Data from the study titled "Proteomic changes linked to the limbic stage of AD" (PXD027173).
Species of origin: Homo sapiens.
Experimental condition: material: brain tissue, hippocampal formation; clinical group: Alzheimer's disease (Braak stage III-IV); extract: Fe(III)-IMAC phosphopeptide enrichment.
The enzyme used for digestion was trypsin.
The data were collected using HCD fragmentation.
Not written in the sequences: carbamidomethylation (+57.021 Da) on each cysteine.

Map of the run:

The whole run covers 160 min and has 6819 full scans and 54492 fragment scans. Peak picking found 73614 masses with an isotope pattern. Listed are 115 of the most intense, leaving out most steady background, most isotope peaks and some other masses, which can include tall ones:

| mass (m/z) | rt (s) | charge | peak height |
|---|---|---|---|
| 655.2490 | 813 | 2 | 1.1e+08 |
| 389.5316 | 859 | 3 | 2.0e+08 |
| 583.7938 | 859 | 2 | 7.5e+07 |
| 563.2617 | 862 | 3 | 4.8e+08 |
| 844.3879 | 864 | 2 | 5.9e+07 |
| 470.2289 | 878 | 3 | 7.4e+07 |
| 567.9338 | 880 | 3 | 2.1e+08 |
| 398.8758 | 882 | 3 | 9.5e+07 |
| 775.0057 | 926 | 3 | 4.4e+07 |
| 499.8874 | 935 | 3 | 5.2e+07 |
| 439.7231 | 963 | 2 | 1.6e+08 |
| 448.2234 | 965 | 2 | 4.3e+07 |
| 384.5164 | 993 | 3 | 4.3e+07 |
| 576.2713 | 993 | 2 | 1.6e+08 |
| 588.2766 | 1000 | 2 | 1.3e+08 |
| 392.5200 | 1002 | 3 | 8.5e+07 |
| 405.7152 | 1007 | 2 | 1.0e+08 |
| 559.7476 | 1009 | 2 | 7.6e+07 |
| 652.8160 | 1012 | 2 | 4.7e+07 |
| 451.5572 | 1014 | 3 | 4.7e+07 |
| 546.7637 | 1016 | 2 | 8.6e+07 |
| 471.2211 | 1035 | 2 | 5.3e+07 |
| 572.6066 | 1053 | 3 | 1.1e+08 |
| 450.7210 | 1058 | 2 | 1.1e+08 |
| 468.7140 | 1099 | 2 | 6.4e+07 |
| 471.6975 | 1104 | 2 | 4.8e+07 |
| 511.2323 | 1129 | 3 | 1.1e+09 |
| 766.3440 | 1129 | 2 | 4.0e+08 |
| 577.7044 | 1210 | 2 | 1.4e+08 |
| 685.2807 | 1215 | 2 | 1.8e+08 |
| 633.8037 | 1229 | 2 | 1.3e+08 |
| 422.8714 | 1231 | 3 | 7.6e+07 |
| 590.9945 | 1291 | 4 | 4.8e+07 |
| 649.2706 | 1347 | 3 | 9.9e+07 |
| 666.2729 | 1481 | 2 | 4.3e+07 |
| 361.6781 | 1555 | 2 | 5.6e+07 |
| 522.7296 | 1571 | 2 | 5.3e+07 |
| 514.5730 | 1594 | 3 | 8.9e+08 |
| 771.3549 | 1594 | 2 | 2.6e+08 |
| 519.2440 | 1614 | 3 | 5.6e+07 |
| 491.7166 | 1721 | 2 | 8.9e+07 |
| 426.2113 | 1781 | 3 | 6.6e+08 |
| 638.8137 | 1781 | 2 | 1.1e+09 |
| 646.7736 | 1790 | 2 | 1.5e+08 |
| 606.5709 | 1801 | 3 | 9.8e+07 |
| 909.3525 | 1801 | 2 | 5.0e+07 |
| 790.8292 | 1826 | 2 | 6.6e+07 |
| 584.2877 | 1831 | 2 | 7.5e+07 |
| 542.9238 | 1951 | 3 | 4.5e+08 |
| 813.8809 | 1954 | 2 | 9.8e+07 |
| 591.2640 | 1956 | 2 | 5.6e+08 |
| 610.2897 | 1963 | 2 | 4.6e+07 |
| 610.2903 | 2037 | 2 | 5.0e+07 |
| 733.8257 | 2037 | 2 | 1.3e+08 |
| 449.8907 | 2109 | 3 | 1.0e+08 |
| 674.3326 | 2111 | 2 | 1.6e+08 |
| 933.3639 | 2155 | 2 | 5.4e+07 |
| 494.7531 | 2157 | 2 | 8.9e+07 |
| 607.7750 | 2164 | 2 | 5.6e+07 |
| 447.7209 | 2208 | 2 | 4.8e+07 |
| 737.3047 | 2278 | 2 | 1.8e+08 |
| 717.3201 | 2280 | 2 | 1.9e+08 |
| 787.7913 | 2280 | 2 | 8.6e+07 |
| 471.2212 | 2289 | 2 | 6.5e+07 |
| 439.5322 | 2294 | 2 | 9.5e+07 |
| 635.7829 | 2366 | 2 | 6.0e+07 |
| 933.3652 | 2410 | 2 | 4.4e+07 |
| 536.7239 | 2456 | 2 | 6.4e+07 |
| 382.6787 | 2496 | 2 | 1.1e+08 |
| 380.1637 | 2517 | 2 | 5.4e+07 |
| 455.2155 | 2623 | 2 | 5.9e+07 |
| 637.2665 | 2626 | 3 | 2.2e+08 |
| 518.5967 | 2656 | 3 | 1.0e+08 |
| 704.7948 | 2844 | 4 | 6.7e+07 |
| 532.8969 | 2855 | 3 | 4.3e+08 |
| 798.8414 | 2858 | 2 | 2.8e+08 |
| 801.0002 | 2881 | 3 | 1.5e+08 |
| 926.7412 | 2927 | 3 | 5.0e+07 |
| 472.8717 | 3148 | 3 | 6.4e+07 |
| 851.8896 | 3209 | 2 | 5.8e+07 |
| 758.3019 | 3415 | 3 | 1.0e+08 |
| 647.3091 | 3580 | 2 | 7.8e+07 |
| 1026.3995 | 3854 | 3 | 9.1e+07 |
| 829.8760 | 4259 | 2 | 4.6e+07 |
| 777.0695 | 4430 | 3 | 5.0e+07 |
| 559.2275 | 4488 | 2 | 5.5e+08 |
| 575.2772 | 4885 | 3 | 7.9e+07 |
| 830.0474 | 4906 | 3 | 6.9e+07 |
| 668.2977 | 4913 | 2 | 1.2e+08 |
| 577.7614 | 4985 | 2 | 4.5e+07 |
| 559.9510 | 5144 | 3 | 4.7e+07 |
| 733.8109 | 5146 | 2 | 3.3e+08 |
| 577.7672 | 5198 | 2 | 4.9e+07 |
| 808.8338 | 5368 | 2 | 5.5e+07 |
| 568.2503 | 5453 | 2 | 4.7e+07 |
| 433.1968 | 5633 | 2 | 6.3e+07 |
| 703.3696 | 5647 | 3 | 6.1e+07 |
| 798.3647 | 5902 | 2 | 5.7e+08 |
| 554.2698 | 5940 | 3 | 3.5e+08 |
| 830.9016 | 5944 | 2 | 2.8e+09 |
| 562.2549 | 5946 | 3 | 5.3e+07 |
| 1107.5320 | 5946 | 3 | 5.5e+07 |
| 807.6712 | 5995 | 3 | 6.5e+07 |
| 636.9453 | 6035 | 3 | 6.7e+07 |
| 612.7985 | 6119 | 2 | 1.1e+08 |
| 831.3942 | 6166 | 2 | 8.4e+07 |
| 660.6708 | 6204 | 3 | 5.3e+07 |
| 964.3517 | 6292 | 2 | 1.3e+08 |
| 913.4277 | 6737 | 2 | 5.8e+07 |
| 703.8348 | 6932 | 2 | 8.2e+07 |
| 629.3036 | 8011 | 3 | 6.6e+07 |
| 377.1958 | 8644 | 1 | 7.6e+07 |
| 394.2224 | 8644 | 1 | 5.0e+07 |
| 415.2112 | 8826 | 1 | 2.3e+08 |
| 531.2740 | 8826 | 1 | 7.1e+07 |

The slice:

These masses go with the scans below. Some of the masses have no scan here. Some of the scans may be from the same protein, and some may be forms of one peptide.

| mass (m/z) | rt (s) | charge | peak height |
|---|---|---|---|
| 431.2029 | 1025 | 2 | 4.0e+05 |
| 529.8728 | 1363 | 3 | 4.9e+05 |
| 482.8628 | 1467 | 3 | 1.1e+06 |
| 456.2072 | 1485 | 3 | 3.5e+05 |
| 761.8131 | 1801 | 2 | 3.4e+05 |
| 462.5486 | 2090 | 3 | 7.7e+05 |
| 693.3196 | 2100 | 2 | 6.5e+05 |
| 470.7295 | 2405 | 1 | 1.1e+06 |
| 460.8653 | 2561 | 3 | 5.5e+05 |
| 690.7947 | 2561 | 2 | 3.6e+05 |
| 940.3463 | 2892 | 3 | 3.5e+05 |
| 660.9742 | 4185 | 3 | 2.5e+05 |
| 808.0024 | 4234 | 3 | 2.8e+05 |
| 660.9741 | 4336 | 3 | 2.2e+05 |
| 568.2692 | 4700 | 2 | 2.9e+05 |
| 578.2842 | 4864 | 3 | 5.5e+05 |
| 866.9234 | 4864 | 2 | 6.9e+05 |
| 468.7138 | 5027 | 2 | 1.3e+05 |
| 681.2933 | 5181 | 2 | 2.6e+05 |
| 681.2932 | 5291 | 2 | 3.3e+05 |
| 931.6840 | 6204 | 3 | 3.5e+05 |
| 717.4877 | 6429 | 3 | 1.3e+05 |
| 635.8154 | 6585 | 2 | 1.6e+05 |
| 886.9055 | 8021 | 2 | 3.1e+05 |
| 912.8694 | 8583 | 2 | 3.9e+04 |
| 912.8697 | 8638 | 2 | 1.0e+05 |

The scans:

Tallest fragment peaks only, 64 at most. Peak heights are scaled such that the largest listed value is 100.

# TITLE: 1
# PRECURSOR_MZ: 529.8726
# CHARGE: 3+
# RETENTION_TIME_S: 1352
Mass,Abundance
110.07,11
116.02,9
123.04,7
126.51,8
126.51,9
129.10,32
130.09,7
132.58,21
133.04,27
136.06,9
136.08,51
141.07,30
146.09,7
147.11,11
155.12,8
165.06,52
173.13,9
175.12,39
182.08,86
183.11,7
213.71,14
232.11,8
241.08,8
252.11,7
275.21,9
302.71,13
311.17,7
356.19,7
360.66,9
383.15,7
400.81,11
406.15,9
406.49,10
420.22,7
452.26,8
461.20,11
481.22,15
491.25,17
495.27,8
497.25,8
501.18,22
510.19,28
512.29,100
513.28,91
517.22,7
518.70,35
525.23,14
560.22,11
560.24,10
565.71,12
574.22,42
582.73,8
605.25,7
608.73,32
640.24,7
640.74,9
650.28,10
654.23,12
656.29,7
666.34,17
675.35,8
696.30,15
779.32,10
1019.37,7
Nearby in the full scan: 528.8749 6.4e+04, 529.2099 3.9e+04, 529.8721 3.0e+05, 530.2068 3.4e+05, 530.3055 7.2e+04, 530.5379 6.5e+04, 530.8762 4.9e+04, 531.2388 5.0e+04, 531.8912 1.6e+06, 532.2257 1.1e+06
Candidate: NHRES(ph)NSNQCVY
Confidence: 85%
Other contenders: NHRESNS(ph)NQCVY [15%]
Same sequence; the site is what is uncertain.
Source protein: Excitatory amino acid transporter 2 (SLC1A2, P43004)
Fragment assignments (first sequence): 110.07 -> Imm-H; 133.04 -> Imm-C(cam); 136.08 -> Imm-Y; 182.08 -> y1+; 252.11 -> b2+; 360.66 -> b6-H3PO4++; 461.20 -> b8-H3PO4++; 501.18 -> b8-H2O++; 510.19 -> b8++; 525.23 -> b9-H3PO4++; 565.71 -> b9-NH3++; 574.22 -> b9++; 605.25 -> b10-H3PO4++; 654.23 -> b10++; 1019.37 -> b8+

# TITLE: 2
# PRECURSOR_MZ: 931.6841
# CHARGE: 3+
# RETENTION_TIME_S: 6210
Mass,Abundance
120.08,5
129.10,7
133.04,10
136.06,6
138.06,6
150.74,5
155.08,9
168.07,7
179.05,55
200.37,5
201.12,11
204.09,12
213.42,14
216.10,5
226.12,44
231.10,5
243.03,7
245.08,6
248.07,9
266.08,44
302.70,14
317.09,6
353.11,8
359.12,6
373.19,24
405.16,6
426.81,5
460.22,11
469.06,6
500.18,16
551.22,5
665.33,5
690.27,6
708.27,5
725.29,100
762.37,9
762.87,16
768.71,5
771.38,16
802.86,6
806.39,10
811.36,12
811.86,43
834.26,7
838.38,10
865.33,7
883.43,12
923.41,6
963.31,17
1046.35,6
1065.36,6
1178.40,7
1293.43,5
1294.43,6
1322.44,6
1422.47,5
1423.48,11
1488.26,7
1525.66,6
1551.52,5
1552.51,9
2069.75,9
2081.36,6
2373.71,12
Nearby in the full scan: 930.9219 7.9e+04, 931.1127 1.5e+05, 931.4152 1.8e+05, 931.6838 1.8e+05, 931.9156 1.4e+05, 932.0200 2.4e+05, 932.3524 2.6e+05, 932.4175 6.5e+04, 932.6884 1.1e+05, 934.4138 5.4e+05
Candidate: HLGS(ph)EDDETNDEESSTEIPQFSSC
Confidence: 99%
Source protein: Microtubule-associated serine/threonine-protein kinase 3 (MAST3, O60307)
Fragment assignments: 120.08 -> Imm-F; 133.04 -> Imm-C(cam); 179.05 -> y1+; 216.10 -> internal TN; 226.12 -> internal PQ; 231.10 -> internal ET; 245.08 -> internal ED; 248.07 -> y2-H2O+; 266.08 -> y2+; 353.11 -> y3+; 359.12 -> internal NDE; 373.19 -> internal PQF; 405.16 -> internal ESST; 460.22 -> internal PQFS; 500.18 -> y4+; 708.27 -> y6-NH3+; 725.29 -> y6+; 834.26 -> b7+; 838.38 -> y7+; 865.33 -> b8-H3PO4+; 963.31 -> b8+; 1046.35 -> b9-H2O+; 1178.40 -> b10+; 1293.43 -> b11+; 1294.43 -> b11+ 13C; 1422.47 -> b12+; 1551.52 -> b13+; 1552.51 -> b13+ 13C

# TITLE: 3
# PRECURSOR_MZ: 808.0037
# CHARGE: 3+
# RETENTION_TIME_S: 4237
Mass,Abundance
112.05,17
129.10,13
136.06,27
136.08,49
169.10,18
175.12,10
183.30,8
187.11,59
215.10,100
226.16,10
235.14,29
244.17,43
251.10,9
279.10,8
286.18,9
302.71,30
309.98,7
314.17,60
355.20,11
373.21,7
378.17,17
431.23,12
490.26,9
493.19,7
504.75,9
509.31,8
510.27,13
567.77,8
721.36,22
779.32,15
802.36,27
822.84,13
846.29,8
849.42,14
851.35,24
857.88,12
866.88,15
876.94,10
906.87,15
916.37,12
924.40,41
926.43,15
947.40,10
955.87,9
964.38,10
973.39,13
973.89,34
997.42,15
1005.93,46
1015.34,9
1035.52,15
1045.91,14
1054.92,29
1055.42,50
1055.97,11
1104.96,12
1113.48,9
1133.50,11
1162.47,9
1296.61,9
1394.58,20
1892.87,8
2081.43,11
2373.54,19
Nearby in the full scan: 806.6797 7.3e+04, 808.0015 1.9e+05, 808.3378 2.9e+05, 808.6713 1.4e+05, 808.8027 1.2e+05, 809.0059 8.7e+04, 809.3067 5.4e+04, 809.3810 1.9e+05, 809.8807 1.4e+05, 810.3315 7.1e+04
Candidate: VDVYDEGSYTCSVQT(ph)QHEPK
Confidence: 99%
Source protein: Limbic system-associated membrane protein (LSAMP, Q13449)
Fragment assignments: 129.10 -> y1-H2O+; 136.08 -> Imm-Y; 187.11 -> y3++; 215.10 -> b2+; 226.16 -> y2-H2O+; 244.17 -> y2+; 251.10 -> internal SY; 279.10 -> internal YD; 286.18 -> a3+; 314.17 -> b3+; 355.20 -> y3-H2O+; 373.21 -> y3+; 378.17 -> internal DVY; 493.19 -> internal DVYD; 510.27 -> y4+; 721.36 -> y6-H3PO4+; 779.32 -> y12++; 802.36 -> y14-H3PO4++; 822.84 -> y13++; 849.42 -> y7-H3PO4+; 851.35 -> y14++; 866.88 -> y15-H3PO4++; 906.87 -> y15-H2O++; 924.40 -> y16-H3PO4++; 947.40 -> y7+; 964.38 -> y16-H2O++; 973.39 -> y16++; 1005.93 -> y17-H3PO4++; 1035.52 -> y9-H3PO4+; 1045.91 -> y17-H2O++; 1054.92 -> y17++; 1055.42 -> y17++ 13C; 1133.50 -> y9+; 1296.61 -> y11-H3PO4+; 1394.58 -> y11+

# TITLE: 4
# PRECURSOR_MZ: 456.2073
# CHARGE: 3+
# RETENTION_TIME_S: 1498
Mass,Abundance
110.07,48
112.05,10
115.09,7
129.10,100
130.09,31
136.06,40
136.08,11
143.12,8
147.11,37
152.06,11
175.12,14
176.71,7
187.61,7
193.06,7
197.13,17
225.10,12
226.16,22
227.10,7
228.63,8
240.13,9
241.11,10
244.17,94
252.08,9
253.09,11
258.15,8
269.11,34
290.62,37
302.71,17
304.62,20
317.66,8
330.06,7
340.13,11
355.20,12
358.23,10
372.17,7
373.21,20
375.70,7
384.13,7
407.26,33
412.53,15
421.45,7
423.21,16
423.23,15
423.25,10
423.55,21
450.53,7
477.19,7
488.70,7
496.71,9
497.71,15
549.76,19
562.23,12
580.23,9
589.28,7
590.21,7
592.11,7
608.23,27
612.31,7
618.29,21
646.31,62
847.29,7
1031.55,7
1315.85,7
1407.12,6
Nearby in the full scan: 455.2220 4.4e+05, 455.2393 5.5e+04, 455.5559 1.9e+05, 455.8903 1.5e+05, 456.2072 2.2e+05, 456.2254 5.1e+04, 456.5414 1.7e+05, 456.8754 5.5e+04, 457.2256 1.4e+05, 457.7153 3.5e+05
Candidate: MHDSHLGSEEPK
Confidence: 99%
Source protein: Excitatory amino acid transporter 2 (SLC1A2, P43004)
Fragment assignments: 110.07 -> Imm-H; 129.10 -> y1-H2O+; 130.09 -> y1-NH3+; 147.11 -> y1+; 225.10 -> internal SH; 226.16 -> y2-H2O+; 227.10 -> internal EP; 240.13 -> internal LGS-H2O; 241.11 -> a2+; 244.17 -> y2+; 253.09 -> internal HD; 258.15 -> internal LGS; 269.11 -> b2+; 304.62 -> b5++; 340.13 -> internal HDS; 355.20 -> y3-H2O+; 373.21 -> y3+; 384.13 -> b3+; 412.53 -> y11+++; 450.53 -> prec-NH3+++; 477.19 -> internal HDSH; 488.70 -> b9-H2O++; 497.71 -> b9++; 549.76 -> y10++; 562.23 -> b10++; 580.23 -> a5+; 589.28 -> y5+; 590.21 -> b5-H2O+; 608.23 -> b5+; 618.29 -> y11++; 646.31 -> y6+

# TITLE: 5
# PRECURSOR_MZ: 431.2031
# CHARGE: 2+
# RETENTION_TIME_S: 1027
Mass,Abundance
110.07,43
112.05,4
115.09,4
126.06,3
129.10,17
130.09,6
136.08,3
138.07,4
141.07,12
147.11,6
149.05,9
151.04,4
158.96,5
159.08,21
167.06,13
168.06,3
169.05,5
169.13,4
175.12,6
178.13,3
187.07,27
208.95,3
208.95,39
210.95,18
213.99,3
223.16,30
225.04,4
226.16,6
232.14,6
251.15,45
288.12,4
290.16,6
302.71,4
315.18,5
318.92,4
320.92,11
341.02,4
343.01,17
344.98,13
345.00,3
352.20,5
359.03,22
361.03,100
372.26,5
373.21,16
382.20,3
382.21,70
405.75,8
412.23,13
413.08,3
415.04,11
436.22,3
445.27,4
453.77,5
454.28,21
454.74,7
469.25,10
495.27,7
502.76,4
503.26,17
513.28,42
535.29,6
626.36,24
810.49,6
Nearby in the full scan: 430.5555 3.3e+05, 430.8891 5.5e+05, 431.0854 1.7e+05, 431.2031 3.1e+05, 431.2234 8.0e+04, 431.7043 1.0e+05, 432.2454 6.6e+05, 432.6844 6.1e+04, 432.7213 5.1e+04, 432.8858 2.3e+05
Candidate: HLTPT(ph)GR
Confidence: 90%
Source protein: Limbic system-associated membrane protein (LSAMP, Q13449)
Fragment assignments: 110.07 -> Imm-H; 175.12 -> y1+; 223.16 -> a2+; 232.14 -> y2+; 251.15 -> b2+; 315.18 -> y3-H3PO4+; 352.20 -> b3+; 382.21 -> prec-H3PO4++; 412.23 -> y4-H3PO4+; 513.28 -> y5-H3PO4+; 626.36 -> y6-H3PO4+

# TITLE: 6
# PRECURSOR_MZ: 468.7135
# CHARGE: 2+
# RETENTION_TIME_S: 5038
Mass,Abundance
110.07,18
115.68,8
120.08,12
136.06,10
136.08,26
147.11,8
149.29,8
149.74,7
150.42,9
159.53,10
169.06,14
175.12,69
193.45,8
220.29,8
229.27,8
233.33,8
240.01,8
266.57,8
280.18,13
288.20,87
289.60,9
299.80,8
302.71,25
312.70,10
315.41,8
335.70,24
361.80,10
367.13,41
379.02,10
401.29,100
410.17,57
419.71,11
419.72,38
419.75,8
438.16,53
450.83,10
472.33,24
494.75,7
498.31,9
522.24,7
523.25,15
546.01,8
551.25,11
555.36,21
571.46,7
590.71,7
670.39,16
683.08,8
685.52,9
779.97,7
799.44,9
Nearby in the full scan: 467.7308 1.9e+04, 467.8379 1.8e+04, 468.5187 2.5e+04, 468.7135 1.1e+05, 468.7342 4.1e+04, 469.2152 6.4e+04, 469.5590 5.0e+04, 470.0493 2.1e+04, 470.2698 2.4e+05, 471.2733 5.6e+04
Candidate: (pyro)-QGDT(ph)AILR
Confidence: 99%
Source protein: Limbic system-associated membrane protein (LSAMP, Q13449)
Fragment assignments: 169.06 -> b2+; 175.12 -> y1+; 288.20 -> y2+; 335.70 -> y6-H3PO4++; 367.13 -> b4-H3PO4+; 401.29 -> y3+; 419.72 -> prec-H3PO4++; 438.16 -> b5-H3PO4+; 472.33 -> y4+; 551.25 -> b6-H3PO4+; 555.36 -> y5-H3PO4+; 670.39 -> y6-H3PO4+

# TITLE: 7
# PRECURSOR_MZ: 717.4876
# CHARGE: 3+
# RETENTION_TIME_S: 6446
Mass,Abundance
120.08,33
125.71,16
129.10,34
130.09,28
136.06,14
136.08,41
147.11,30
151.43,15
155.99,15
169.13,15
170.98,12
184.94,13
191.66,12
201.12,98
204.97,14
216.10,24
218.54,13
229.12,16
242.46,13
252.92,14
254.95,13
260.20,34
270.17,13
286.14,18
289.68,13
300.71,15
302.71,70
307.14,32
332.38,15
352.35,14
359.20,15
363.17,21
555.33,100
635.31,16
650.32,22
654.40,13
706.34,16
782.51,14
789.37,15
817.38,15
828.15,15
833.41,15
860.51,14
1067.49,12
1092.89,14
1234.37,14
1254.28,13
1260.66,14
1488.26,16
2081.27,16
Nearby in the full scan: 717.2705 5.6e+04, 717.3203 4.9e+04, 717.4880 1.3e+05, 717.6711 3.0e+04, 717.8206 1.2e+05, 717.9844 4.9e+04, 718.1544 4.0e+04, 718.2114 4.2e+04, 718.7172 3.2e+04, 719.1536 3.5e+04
Candidate: unassigned

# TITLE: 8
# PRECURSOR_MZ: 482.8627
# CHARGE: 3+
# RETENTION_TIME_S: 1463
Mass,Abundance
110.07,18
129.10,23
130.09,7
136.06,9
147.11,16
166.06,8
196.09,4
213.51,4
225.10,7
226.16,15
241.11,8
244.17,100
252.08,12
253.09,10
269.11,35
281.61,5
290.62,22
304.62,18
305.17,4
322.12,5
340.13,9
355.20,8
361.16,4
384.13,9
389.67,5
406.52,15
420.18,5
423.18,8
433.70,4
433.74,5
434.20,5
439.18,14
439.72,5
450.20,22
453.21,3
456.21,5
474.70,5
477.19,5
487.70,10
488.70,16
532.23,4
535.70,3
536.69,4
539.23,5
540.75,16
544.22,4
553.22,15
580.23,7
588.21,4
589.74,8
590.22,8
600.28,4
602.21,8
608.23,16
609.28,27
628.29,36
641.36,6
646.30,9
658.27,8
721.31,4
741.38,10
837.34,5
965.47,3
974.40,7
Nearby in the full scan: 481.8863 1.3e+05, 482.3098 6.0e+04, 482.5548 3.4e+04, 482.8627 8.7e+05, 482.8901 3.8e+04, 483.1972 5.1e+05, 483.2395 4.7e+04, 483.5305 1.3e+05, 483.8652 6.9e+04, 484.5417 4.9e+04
Against scan 4, the neutral mass is about 79.97 Da heavier. Shared peaks include that scan's b2+, b3+, b5+, b5++, y1+ and y2+. Shifted by that mass, divided by the ion's charge: that scan's b10++ to 602.21, y10++ to 589.74, y11++ to 658.27, y11+++ to 439.18.
Candidate: MHDSHLGS(ph)EEPK
Confidence: 99%
Source protein: Excitatory amino acid transporter 2 (SLC1A2, P43004)
Fragment assignments: 110.07 -> Imm-H; 129.10 -> y1-H2O+; 130.09 -> y1-NH3+; 147.11 -> y1+; 225.10 -> internal SH; 226.16 -> y2-H2O+; 241.11 -> a2+; 244.17 -> y2+; 253.09 -> internal HD; 269.11 -> b2+; 304.62 -> b5++; 322.12 -> internal HDS-H2O; 340.13 -> internal HDS; 355.20 -> y3-H2O+; 361.16 -> b6++; 384.13 -> b3+; 389.67 -> b7++; 420.18 -> y7++; 439.18 -> y11+++; 439.72 -> y8-H3PO4++; 450.20 -> prec-H3PO4+++; 453.21 -> internal DSHL; 477.19 -> prec-NH3+++; 532.23 -> y9++; 540.75 -> y10-H3PO4++; 553.22 -> b10-H3PO4++; 580.23 -> a5+; 589.74 -> y10++; 590.22 -> b5-H2O+; 602.21 -> b10++; 608.23 -> b5+; 609.28 -> y11-H3PO4++; 628.29 -> y6-H3PO4+; 658.27 -> y11++; 721.31 -> b6+; 741.38 -> y7-H3PO4+; 965.47 -> y9-H3PO4+

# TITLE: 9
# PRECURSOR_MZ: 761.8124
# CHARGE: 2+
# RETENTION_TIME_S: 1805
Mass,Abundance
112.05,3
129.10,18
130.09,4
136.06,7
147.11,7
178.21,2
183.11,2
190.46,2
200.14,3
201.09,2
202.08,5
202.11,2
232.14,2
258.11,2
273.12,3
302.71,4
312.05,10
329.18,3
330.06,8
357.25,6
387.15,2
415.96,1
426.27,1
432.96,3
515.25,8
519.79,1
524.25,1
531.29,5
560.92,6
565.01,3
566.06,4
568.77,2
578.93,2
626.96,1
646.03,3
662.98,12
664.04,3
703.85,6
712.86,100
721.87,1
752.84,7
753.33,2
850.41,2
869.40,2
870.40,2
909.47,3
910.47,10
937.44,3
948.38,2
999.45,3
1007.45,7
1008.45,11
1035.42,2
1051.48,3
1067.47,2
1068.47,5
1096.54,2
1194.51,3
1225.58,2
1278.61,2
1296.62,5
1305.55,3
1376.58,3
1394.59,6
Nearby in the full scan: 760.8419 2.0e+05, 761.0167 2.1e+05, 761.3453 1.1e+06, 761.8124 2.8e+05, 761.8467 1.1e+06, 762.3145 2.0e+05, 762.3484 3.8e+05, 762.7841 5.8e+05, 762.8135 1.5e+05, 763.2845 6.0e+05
Candidate: SNATNSSYS(ph)PTTGR
Confidence: 65%
Other contenders: SNATNSS(ph)YSPTTGR [25%]
Same sequence; the site is what is uncertain.
Source protein: Rho guanine nucleotide exchange factor TIAM1 (TIAM1, Q13009)
Fragment assignments (first sequence): 202.08 -> b2+; 232.14 -> y2+; 273.12 -> b3+; 531.29 -> y5+; 850.41 -> y8-H3PO4+; 937.44 -> y9-H3PO4+; 948.38 -> y8+; 1035.42 -> y9+; 1051.48 -> y10-H3PO4+

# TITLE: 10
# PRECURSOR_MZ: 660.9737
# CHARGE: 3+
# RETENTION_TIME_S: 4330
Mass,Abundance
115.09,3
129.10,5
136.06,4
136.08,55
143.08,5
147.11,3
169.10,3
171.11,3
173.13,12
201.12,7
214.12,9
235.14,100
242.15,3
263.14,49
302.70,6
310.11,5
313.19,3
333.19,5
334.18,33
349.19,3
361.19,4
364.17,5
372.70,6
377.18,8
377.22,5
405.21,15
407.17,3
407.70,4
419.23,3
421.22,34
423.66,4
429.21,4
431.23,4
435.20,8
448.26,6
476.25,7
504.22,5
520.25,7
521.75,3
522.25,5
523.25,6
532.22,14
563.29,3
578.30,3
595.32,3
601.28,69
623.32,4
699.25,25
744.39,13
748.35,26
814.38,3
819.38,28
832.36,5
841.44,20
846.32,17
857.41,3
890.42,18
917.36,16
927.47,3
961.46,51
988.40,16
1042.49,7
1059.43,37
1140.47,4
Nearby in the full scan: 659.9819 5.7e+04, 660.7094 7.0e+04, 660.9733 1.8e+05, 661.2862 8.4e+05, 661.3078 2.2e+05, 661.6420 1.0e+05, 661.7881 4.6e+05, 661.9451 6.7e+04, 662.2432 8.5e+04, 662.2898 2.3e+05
Candidate: IPHGDPQS(ph)LDPPEVSNAK
Confidence: 90%
Source protein: A-type potassium channel modulatory protein DPP6 (DPP6, P42658)
Fragment assignments: 129.10 -> y1-H2O+; 147.11 -> y1+; 201.12 -> y2-NH3+; 372.70 -> y7++; 407.70 -> b8-H3PO4++; 419.23 -> y4+; 421.22 -> y8++; 504.22 -> b9-H2O++; 520.25 -> b5+; 521.75 -> b10-H3PO4++; 744.39 -> y7+; 814.38 -> b8-H3PO4+; 841.44 -> y8+; 927.47 -> b9-H3PO4+; 1042.49 -> b10-H3PO4+; 1140.47 -> b10+

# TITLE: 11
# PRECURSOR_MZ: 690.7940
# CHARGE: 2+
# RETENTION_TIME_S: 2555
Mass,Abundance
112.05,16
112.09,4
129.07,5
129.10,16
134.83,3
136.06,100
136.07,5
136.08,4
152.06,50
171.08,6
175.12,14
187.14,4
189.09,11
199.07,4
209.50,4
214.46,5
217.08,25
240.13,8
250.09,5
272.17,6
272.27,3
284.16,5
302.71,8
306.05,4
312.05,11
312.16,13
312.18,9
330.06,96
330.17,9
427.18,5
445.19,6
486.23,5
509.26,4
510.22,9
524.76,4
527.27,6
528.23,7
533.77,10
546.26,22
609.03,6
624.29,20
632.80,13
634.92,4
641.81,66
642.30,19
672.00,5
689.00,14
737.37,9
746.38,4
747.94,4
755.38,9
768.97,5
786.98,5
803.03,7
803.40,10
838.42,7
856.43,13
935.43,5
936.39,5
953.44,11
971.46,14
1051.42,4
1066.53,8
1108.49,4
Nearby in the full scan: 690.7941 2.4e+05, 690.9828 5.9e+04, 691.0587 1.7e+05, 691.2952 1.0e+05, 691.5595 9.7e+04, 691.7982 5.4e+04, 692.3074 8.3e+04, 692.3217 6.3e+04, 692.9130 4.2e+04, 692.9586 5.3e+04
Candidate: SELDT(ph)IDSQHR
Confidence: 98%
Source protein: Excitatory amino acid transporter 2 (SLC1A2, P43004)
Fragment assignments: 112.09 -> Imm-R-NH3; 175.12 -> y1+; 189.09 -> a2+; 199.07 -> b2-H2O+; 217.08 -> b2+; 312.16 -> b3-H2O+; 312.18 -> y2+; 330.17 -> b3+; 427.18 -> b4-H2O+; 445.19 -> b4+; 509.26 -> y4-H2O+; 527.27 -> y4+; 528.23 -> b5-H3PO4+; 533.77 -> y9-H3PO4++; 624.29 -> y5-H2O+; 641.81 -> prec-H3PO4++; 642.30 -> y5+; 737.37 -> y6-H2O+; 755.38 -> y6+; 838.42 -> y7-H3PO4+; 936.39 -> y7+; 953.44 -> y8-H3PO4+; 1051.42 -> y8+; 1066.53 -> y9-H3PO4+; 1108.49 -> b10-H3PO4+

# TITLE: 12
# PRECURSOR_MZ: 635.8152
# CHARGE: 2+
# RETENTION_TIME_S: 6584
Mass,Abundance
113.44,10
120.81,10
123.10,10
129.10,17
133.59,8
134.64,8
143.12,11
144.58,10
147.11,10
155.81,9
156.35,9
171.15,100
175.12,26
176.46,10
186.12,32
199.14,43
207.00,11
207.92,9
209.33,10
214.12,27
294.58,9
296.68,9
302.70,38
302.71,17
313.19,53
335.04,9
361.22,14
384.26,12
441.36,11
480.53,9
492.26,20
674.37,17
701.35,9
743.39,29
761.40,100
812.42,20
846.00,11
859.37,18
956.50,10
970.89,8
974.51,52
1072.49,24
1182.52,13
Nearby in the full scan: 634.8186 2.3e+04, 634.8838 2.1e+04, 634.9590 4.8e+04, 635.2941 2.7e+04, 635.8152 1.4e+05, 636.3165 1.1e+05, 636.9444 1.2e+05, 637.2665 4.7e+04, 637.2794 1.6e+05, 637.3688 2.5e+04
Candidate: VVNVSS(ph)IMSVR
Confidence: 90%
Other contenders: VVNVS(ph)SIMSVR [5%]
Same sequence; the site is what is uncertain.
Source protein: Carbonyl reductase [NADPH] 1 (CBR1, P16152)
Fragment assignments (first sequence): 171.15 -> a2+; 175.12 -> y1+; 186.12 -> internal VN-CO; 199.14 -> b2+; 214.12 -> internal VN; 313.19 -> b3+; 361.22 -> y3+; 492.26 -> y4+; 674.37 -> y6-H3PO4+; 761.40 -> y7-H3PO4+; 859.37 -> y7+; 974.51 -> y9-H3PO4+; 1072.49 -> y9+

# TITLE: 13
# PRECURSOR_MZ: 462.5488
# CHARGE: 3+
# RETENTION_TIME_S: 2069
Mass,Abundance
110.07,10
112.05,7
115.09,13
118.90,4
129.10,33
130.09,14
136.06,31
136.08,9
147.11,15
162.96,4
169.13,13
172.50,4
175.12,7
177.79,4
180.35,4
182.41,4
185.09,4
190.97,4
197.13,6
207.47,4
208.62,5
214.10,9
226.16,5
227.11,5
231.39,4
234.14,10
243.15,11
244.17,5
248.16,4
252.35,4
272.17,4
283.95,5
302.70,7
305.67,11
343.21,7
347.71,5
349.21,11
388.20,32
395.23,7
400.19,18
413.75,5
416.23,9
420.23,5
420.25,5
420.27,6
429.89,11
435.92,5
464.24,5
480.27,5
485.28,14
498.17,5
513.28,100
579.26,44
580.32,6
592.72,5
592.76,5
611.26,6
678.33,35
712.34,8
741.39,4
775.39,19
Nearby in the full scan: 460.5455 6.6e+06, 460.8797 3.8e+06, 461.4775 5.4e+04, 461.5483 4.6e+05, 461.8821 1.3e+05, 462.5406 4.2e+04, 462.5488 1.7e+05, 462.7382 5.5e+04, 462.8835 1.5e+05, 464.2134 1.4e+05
Candidate: SRS(ph)SLPVDDTTK
Confidence: 40%
Other contenders: SRSS(ph)LPVDDTTK [30%]; S(ph)RSSLPVDDTTK [25%]
Same sequence; the site is what is uncertain.
Source protein: Adenylate kinase isoenzyme 5 (AK5, Q9Y6K8)
Fragment assignments (first sequence): 129.10 -> y1-H2O+; 130.09 -> y1-NH3+; 147.11 -> y1+; 169.13 -> internal PV-CO; 197.13 -> internal PV; 227.11 -> b2-NH3+; 248.16 -> y2+; 305.67 -> b6-H3PO4++; 349.21 -> y3+; 388.20 -> y7++; 400.19 -> b4-H3PO4+; 429.89 -> prec-H3PO4+++; 464.24 -> y4+; 498.17 -> b4+; 513.28 -> b5-H3PO4+; 579.26 -> y5+; 611.26 -> b5+; 678.33 -> y6+; 775.39 -> y7+

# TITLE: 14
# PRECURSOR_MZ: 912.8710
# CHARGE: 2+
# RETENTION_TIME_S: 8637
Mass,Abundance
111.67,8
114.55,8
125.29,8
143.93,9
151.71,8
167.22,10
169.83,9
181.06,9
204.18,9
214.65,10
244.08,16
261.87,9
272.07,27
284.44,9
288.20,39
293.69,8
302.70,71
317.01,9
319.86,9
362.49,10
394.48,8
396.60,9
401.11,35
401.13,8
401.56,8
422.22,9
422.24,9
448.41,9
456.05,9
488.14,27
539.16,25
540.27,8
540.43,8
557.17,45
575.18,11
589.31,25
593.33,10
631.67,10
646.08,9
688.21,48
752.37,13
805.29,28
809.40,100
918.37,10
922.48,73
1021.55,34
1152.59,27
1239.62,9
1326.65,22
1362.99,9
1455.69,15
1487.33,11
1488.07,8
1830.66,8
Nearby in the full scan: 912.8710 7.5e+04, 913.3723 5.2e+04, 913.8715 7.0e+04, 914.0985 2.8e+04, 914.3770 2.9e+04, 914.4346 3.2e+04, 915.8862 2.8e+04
Candidate: (ac)-S(ph)CESSMVLGYWDIR
Confidence: 99%
Source protein: Glutathione S-transferase Mu 3 (GSTM3, P21266)
Fragment assignments: 272.07 -> b2-H3PO4+; 288.20 -> y2+; 401.11 -> b3-H3PO4+; 488.14 -> b4-H3PO4+; 575.18 -> b5-H3PO4+; 589.31 -> y4+; 752.37 -> y5+; 805.29 -> b7-H3PO4+; 809.40 -> y6+; 918.37 -> b8-H3PO4+; 922.48 -> y7+; 1021.55 -> y8+; 1152.59 -> y9+; 1239.62 -> y10+; 1326.65 -> y11+; 1455.69 -> y12+

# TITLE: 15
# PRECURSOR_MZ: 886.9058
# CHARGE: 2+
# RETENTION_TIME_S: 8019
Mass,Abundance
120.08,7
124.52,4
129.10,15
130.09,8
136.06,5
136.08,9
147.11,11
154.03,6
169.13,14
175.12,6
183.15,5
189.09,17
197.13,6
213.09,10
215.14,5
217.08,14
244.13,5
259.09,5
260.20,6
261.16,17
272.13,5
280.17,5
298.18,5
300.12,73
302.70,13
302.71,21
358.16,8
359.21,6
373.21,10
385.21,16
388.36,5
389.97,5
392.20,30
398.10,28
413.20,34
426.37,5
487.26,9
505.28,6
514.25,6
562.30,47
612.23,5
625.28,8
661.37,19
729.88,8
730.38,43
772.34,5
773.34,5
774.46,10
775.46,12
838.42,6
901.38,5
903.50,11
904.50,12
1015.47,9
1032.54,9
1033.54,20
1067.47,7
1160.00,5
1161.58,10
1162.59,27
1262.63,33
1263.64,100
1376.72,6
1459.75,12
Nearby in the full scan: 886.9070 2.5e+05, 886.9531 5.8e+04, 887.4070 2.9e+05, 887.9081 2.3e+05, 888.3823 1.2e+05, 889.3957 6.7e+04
Candidate: SET(ph)ITEEELVGLMNK
Confidence: 98%
Source protein: Carbonyl reductase [NADPH] 1 (CBR1, P16152)
Fragment assignments: 129.10 -> y1-H2O+; 130.09 -> y1-NH3+; 147.11 -> y1+; 189.09 -> a2+; 197.13 -> internal IT-H2O; 215.14 -> internal IT; 217.08 -> b2+; 244.13 -> y2-NH3+; 259.09 -> internal EE; 261.16 -> y2+; 300.12 -> b3-H3PO4+; 392.20 -> y3+; 398.10 -> b3+; 413.20 -> b4-H3PO4+; 505.28 -> y4+; 514.25 -> b5-H3PO4+; 562.30 -> y5+; 612.23 -> b5+; 661.37 -> y6+; 729.88 -> y13-H3PO4++; 772.34 -> b7-H3PO4+; 774.46 -> y7+; 901.38 -> b8-H3PO4+; 903.50 -> y8+; 904.50 -> y8+ 13C; 1032.54 -> y9+; 1161.58 -> y10+; 1262.63 -> y11+

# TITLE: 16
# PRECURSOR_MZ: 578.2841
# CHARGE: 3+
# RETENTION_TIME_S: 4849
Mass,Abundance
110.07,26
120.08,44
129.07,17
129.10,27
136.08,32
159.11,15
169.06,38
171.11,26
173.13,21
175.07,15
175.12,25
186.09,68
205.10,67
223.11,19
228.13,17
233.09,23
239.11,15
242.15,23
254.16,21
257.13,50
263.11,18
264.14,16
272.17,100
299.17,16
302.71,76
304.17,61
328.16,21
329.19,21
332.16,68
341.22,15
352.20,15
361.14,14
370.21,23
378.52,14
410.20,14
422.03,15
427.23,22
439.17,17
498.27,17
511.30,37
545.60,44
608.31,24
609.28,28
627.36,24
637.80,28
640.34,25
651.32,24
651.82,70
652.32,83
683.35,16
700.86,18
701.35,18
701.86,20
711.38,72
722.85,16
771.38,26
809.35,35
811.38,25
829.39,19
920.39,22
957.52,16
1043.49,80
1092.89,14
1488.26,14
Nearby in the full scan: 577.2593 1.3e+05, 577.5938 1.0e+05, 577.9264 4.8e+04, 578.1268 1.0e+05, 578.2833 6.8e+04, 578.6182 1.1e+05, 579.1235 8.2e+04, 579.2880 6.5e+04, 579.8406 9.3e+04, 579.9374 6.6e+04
Candidate: GQAAVQQLQAEGLS(ph)PR
Confidence: 99%
Source protein: Carbonyl reductase [NADPH] 1 (CBR1, P16152) (or a close relative)
Fragment assignments: 169.06 -> b2-NH3+; 175.12 -> y1+; 186.09 -> b2+; 239.11 -> b3-H2O+; 242.15 -> internal AAV; 254.16 -> y2-H2O+; 257.13 -> b3+; 272.17 -> y2+; 299.17 -> internal AVQ; 328.16 -> b4+; 370.21 -> internal QQL; 410.20 -> b5-NH3+; 427.23 -> b5+; 439.17 -> y3+; 498.27 -> internal QQLQ; 511.30 -> y5-H3PO4+; 609.28 -> y5+; 640.34 -> y6-H3PO4+; 683.35 -> b7+; 711.38 -> y7-H3PO4+; 809.35 -> y7+; 920.39 -> y8-NH3+

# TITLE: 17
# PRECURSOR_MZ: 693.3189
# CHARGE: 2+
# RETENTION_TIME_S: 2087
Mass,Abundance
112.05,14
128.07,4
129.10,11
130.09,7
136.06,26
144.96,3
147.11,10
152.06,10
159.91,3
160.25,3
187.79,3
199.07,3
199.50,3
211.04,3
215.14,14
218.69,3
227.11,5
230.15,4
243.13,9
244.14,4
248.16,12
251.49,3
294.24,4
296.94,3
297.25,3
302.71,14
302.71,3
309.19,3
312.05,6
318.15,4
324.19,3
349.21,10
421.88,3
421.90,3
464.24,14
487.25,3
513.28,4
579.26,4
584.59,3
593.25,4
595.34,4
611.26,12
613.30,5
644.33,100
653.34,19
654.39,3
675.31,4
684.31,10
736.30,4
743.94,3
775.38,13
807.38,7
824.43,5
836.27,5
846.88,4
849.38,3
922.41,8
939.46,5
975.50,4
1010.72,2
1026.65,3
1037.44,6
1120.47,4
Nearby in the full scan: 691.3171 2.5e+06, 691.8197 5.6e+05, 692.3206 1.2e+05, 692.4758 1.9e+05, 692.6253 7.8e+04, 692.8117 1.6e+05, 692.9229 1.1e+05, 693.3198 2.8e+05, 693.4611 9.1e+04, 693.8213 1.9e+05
Candidate: SRS(ph)SLPVDDTTK
Confidence: 95%
Other contenders: SRSS(ph)LPVDDTTK [5%]
Same sequence; the site is what is uncertain.
Source protein: Adenylate kinase isoenzyme 5 (AK5, Q9Y6K8)
Fragment assignments (first sequence): 129.10 -> y1-H2O+; 130.09 -> y1-NH3+; 147.11 -> y1+; 227.11 -> b2-NH3+; 230.15 -> y2-H2O+; 244.14 -> b2+; 248.16 -> y2+; 349.21 -> y3+; 464.24 -> y4+; 513.28 -> b5-H3PO4+; 579.26 -> y5+; 593.25 -> b5-H2O+; 611.26 -> b5+; 644.33 -> prec-H3PO4++; 684.31 -> prec-H2O++; 775.38 -> y7+; 807.38 -> b7+; 824.43 -> b8-H3PO4+; 922.41 -> b8+; 939.46 -> b9-H3PO4+; 975.50 -> y9+; 1037.44 -> b9+; 1120.47 -> b10-H2O+

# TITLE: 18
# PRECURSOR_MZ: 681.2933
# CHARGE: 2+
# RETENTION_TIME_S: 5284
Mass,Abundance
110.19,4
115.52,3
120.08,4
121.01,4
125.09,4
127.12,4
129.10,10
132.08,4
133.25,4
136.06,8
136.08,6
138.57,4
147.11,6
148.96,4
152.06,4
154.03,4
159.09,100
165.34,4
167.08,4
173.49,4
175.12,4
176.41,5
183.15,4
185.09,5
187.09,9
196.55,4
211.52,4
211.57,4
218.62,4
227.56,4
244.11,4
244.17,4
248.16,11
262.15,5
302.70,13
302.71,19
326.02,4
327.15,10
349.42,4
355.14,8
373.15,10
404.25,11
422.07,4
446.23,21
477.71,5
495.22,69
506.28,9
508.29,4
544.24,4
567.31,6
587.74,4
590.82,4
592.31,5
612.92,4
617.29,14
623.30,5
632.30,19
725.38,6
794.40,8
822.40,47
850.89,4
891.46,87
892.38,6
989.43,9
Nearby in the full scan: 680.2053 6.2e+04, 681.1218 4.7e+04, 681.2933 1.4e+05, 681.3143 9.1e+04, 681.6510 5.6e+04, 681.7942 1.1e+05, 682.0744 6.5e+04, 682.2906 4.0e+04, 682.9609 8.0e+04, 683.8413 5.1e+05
Candidate: EGWPS(ph)SAYGVTK
Confidence: 98%
Source protein: Carbonyl reductase [NADPH] 1 (CBR1, P16152)
Fragment assignments: 129.10 -> y1-H2O+; 136.08 -> Imm-Y; 147.11 -> y1+; 159.09 -> Imm-W; 244.11 -> internal GW; 248.16 -> y2+; 355.14 -> b3-H2O+; 373.15 -> b3+; 404.25 -> y4+; 446.23 -> y9-H3PO4++; 495.22 -> y9++; 567.31 -> y5+; 632.30 -> prec-H3PO4++; 725.38 -> y7+; 794.40 -> y8-H3PO4+; 891.46 -> y9-H3PO4+; 892.38 -> y8+; 989.43 -> y9+

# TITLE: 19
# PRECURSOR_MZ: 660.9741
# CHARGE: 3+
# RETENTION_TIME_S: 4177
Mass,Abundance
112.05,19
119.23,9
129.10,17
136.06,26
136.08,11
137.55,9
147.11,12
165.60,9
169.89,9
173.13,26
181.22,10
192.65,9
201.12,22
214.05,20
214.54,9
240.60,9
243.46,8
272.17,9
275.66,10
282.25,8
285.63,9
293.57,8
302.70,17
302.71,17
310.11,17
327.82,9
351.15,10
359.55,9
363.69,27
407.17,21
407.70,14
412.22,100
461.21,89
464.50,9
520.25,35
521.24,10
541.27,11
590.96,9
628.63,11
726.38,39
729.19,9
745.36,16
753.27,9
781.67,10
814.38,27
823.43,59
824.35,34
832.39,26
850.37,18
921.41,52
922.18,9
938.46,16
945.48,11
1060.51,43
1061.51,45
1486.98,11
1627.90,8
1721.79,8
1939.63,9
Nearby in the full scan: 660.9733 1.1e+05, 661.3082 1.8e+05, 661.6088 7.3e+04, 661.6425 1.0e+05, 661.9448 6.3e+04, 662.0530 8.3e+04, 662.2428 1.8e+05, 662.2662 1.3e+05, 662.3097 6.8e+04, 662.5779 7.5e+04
Candidate: IPHGDPQSLDPPEVS(ph)NAK
Confidence: 90%
Source protein: A-type potassium channel modulatory protein DPP6 (DPP6, P42658)
Fragment assignments: 129.10 -> y1-H2O+; 147.11 -> y1+; 201.12 -> y2-NH3+; 310.11 -> internal HGD; 363.69 -> y7-H3PO4++; 407.17 -> internal PHGD; 407.70 -> b8-H2O++; 412.22 -> y8-H3PO4++; 461.21 -> y8++; 520.25 -> b5+; 541.27 -> internal PQSLD; 726.38 -> y7-H3PO4+; 745.36 -> b7+; 814.38 -> b8-H2O+; 823.43 -> y8-H3PO4+; 824.35 -> y7+; 832.39 -> b8+; 921.41 -> y8+; 938.46 -> y9-H3PO4+; 945.48 -> b9+; 1060.51 -> b10+; 1061.51 -> b10+ 13C

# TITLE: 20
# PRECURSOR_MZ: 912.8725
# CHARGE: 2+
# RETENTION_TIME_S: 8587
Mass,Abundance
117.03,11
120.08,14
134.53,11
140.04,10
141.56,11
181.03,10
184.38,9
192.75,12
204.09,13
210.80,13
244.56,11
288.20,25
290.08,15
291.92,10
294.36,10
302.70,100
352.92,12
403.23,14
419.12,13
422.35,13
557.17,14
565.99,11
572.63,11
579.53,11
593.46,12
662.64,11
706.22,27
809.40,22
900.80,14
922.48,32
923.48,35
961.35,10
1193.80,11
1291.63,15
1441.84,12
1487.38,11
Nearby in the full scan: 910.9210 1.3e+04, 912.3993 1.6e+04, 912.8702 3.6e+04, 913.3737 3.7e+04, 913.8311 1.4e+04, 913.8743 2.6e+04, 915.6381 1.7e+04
The same precursor as scan 14. A modification may sit on another residue here, which would move the fragments between the two sites. Recurring here: scan 14's y2+, y6+ and y7+.
Candidate: (ac)-SCESS(ph)MVLGYWDIR
Confidence: 70%
Other contenders: (ac)-SCES(ph)SMVLGYWDIR [30%]
Same sequence; the site is what is uncertain.
Source protein: Glutathione S-transferase Mu 3 (GSTM3, P21266)
Fragment assignments (first sequence): 288.20 -> y2+; 290.08 -> b2+; 403.23 -> y3+; 419.12 -> b3+; 706.22 -> b6-H3PO4+; 809.40 -> y6+; 922.48 -> y7+; 923.48 -> y7+ 13C

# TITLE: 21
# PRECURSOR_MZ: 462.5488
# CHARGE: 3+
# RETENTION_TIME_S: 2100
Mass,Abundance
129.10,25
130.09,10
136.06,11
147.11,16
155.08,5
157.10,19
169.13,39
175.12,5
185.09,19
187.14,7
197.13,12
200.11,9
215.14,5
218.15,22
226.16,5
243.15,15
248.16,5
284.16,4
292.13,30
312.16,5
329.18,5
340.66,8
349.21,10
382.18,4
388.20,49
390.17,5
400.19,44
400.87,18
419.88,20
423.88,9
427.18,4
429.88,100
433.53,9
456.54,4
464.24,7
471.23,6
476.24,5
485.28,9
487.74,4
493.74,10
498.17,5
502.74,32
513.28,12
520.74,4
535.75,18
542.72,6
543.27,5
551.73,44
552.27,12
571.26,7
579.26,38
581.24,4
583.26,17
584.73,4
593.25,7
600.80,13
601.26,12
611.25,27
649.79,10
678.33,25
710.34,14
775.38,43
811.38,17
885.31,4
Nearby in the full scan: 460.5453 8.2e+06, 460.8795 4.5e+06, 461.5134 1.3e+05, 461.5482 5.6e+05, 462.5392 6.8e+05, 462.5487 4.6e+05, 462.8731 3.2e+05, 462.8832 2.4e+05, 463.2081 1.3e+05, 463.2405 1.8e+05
The same neutral mass as scan 17, in a different charge state and at about the same time. Recurring here: that scan's b5+, y1+, y2+, y3+, y4+, y5+ and y7+.
Candidate: SRS(ph)SLPVDDTTK
Confidence: 55%
Other contenders: S(ph)RSSLPVDDTTK [35%]; SRSS(ph)LPVDDTTK [5%]
Same sequence; the site is what is uncertain.
Source protein: Adenylate kinase isoenzyme 5 (AK5, Q9Y6K8)
Fragment assignments (first sequence): 129.10 -> y1-H2O+; 130.09 -> y1-NH3+; 147.11 -> y1+; 248.16 -> y2+; 312.16 -> internal PVD; 349.21 -> y3+; 388.20 -> y7++; 400.19 -> b4-H3PO4+; 427.18 -> internal PVDD; 464.24 -> y4+; 498.17 -> b4+; 513.28 -> b5-H3PO4+; 579.26 -> y5+; 583.26 -> a5+; 593.25 -> b5-H2O+; 611.25 -> b5+; 678.33 -> y6+; 775.38 -> y7+

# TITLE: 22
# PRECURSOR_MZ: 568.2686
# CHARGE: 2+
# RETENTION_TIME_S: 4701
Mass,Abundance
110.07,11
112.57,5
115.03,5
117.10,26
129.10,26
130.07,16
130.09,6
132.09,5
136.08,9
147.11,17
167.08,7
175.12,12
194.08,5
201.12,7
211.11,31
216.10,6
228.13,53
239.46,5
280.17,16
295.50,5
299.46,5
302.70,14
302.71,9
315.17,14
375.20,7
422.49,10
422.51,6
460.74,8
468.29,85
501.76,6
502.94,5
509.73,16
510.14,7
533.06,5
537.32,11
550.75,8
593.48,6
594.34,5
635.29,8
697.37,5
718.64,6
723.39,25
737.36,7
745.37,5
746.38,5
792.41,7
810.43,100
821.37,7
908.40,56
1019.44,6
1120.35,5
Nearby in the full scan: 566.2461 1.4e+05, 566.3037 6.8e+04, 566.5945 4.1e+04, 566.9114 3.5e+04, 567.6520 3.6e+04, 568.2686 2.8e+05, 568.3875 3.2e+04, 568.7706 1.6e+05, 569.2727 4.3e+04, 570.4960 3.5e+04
Candidate: VQSWS(ph)PPVR
Confidence: 99%
Source protein: E3 ubiquitin-protein ligase SH3RF1 (SH3RF1, Q7Z6J0)
Fragment assignments: 175.12 -> y1+; 211.11 -> b2-NH3+; 216.10 -> internal QS; 228.13 -> b2+; 315.17 -> b3+; 468.29 -> y4+; 509.73 -> y8-H2O++; 537.32 -> y5-H3PO4+; 635.29 -> y5+; 723.39 -> y6-H3PO4+; 810.43 -> y7-H3PO4+; 821.37 -> y6+; 908.40 -> y7+; 1019.44 -> y8-NH3+

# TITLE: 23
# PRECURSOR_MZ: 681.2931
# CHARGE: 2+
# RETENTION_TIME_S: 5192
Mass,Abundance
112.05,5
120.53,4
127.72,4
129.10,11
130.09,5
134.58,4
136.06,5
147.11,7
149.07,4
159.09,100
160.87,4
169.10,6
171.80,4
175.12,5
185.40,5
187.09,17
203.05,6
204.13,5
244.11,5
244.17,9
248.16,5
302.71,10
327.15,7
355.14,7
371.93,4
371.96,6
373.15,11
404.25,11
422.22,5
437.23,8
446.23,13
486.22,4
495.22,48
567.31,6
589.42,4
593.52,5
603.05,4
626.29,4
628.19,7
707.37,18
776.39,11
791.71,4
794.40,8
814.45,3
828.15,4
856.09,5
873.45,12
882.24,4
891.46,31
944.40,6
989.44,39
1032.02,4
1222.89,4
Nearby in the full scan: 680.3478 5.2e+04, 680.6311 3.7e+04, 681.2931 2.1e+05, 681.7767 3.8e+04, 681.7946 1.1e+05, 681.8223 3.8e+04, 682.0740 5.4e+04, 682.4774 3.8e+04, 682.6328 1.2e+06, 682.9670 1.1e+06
Same precursor as scan 18, but 2 min earlier. A modification may sit on another residue here, which would move the fragments between the two sites. Recurring here: that scan's b3+, y1+, y2+, y4+, y5+, y9+ and y9++.
Candidate: EGWPSS(ph)AYGVTK
Confidence: 90%
Other contenders: EGWPS(ph)SAYGVTK [5%]
Same sequence; the site is what is uncertain.
Source protein: Carbonyl reductase [NADPH] 1 (CBR1, P16152)
Fragment assignments (first sequence): 129.10 -> y1-H2O+; 130.09 -> y1-NH3+; 147.11 -> y1+; 159.09 -> Imm-W; 244.11 -> internal GW; 248.16 -> y2+; 355.14 -> b3-H2O+; 373.15 -> b3+; 404.25 -> y4+; 446.23 -> y9-H3PO4++; 486.22 -> y9-H2O++; 495.22 -> y9++; 567.31 -> y5+; 707.37 -> y7-H3PO4+; 794.40 -> y8-H3PO4+; 891.46 -> y9-H3PO4+; 989.44 -> y9+

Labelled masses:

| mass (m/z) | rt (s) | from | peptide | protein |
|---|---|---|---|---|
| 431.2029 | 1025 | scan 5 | HLTPT(ph)GR | LSAMP |
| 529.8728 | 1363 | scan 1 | NHRES(ph)NSNQCVY (site uncertain) | SLC1A2 |
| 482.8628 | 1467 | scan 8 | MHDSHLGS(ph)EEPK | SLC1A2 |
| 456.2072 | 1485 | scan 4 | MHDSHLGSEEPK | SLC1A2 |
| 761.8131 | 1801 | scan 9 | SNATNSSYS(ph)PTTGR (site uncertain) | TIAM1 |
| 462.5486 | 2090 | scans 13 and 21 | SRS(ph)SLPVDDTTK (site uncertain) | AK5 |
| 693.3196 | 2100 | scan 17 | SRS(ph)SLPVDDTTK (site uncertain) | AK5 |
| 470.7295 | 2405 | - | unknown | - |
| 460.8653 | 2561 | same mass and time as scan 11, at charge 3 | SELDT(ph)IDSQHR | SLC1A2 |
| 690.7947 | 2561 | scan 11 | SELDT(ph)IDSQHR | SLC1A2 |
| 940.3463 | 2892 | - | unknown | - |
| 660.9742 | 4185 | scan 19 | IPHGDPQSLDPPEVS(ph)NAK | DPP6 |
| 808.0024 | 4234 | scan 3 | VDVYDEGSYTCSVQT(ph)QHEPK | LSAMP |
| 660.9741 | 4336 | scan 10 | IPHGDPQS(ph)LDPPEVSNAK | DPP6 |
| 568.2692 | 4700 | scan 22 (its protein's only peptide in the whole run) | VQSWS(ph)PPVR | SH3RF1 (rests on one peptide) |
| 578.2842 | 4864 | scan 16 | GQAAVQQLQAEGLS(ph)PR | CBR1 (or a close relative) |
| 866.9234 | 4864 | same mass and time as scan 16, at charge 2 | GQAAVQQLQAEGLS(ph)PR | CBR1 (or a close relative) |
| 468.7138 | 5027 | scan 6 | (pyro)-QGDT(ph)AILR | LSAMP |
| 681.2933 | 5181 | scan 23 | EGWPSS(ph)AYGVTK (site uncertain) | CBR1 |
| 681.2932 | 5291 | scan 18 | EGWPS(ph)SAYGVTK | CBR1 |
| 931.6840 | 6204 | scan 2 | HLGS(ph)EDDETNDEESSTEIPQFSSC | MAST3 |
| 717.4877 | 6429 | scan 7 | unknown | - |
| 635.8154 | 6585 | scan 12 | VVNVSS(ph)IMSVR (site uncertain) | CBR1 |
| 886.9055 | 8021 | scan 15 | SET(ph)ITEEELVGLMNK | CBR1 |
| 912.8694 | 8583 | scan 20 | (ac)-SCESS(ph)MVLGYWDIR (site uncertain) | GSTM3 |
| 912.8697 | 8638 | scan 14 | (ac)-S(ph)CESSMVLGYWDIR | GSTM3 |

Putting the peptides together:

- Scans 1, 4, 8 and 11: 3 peptides of Excitatory amino acid transporter 2 (SLC1A2, P43004). These scans cover residues 18-29, 499-509 and 528-539 of its 574 residues.
- Scans 3, 5 and 6: 3 peptides of Limbic system-associated membrane protein (LSAMP, Q13449). These scans cover residues 45-52, 101-120 and 167-173 of its 338 residues.
- Scans 12, 15, 16, 18 and 23: 4 peptides of Carbonyl reductase [NADPH] 1 (CBR1, P16152). These scans cover residues 43-58, 135-145, 160-174 and 187-198 of its 277 residues. 1 of the peptides could also come from a close relative.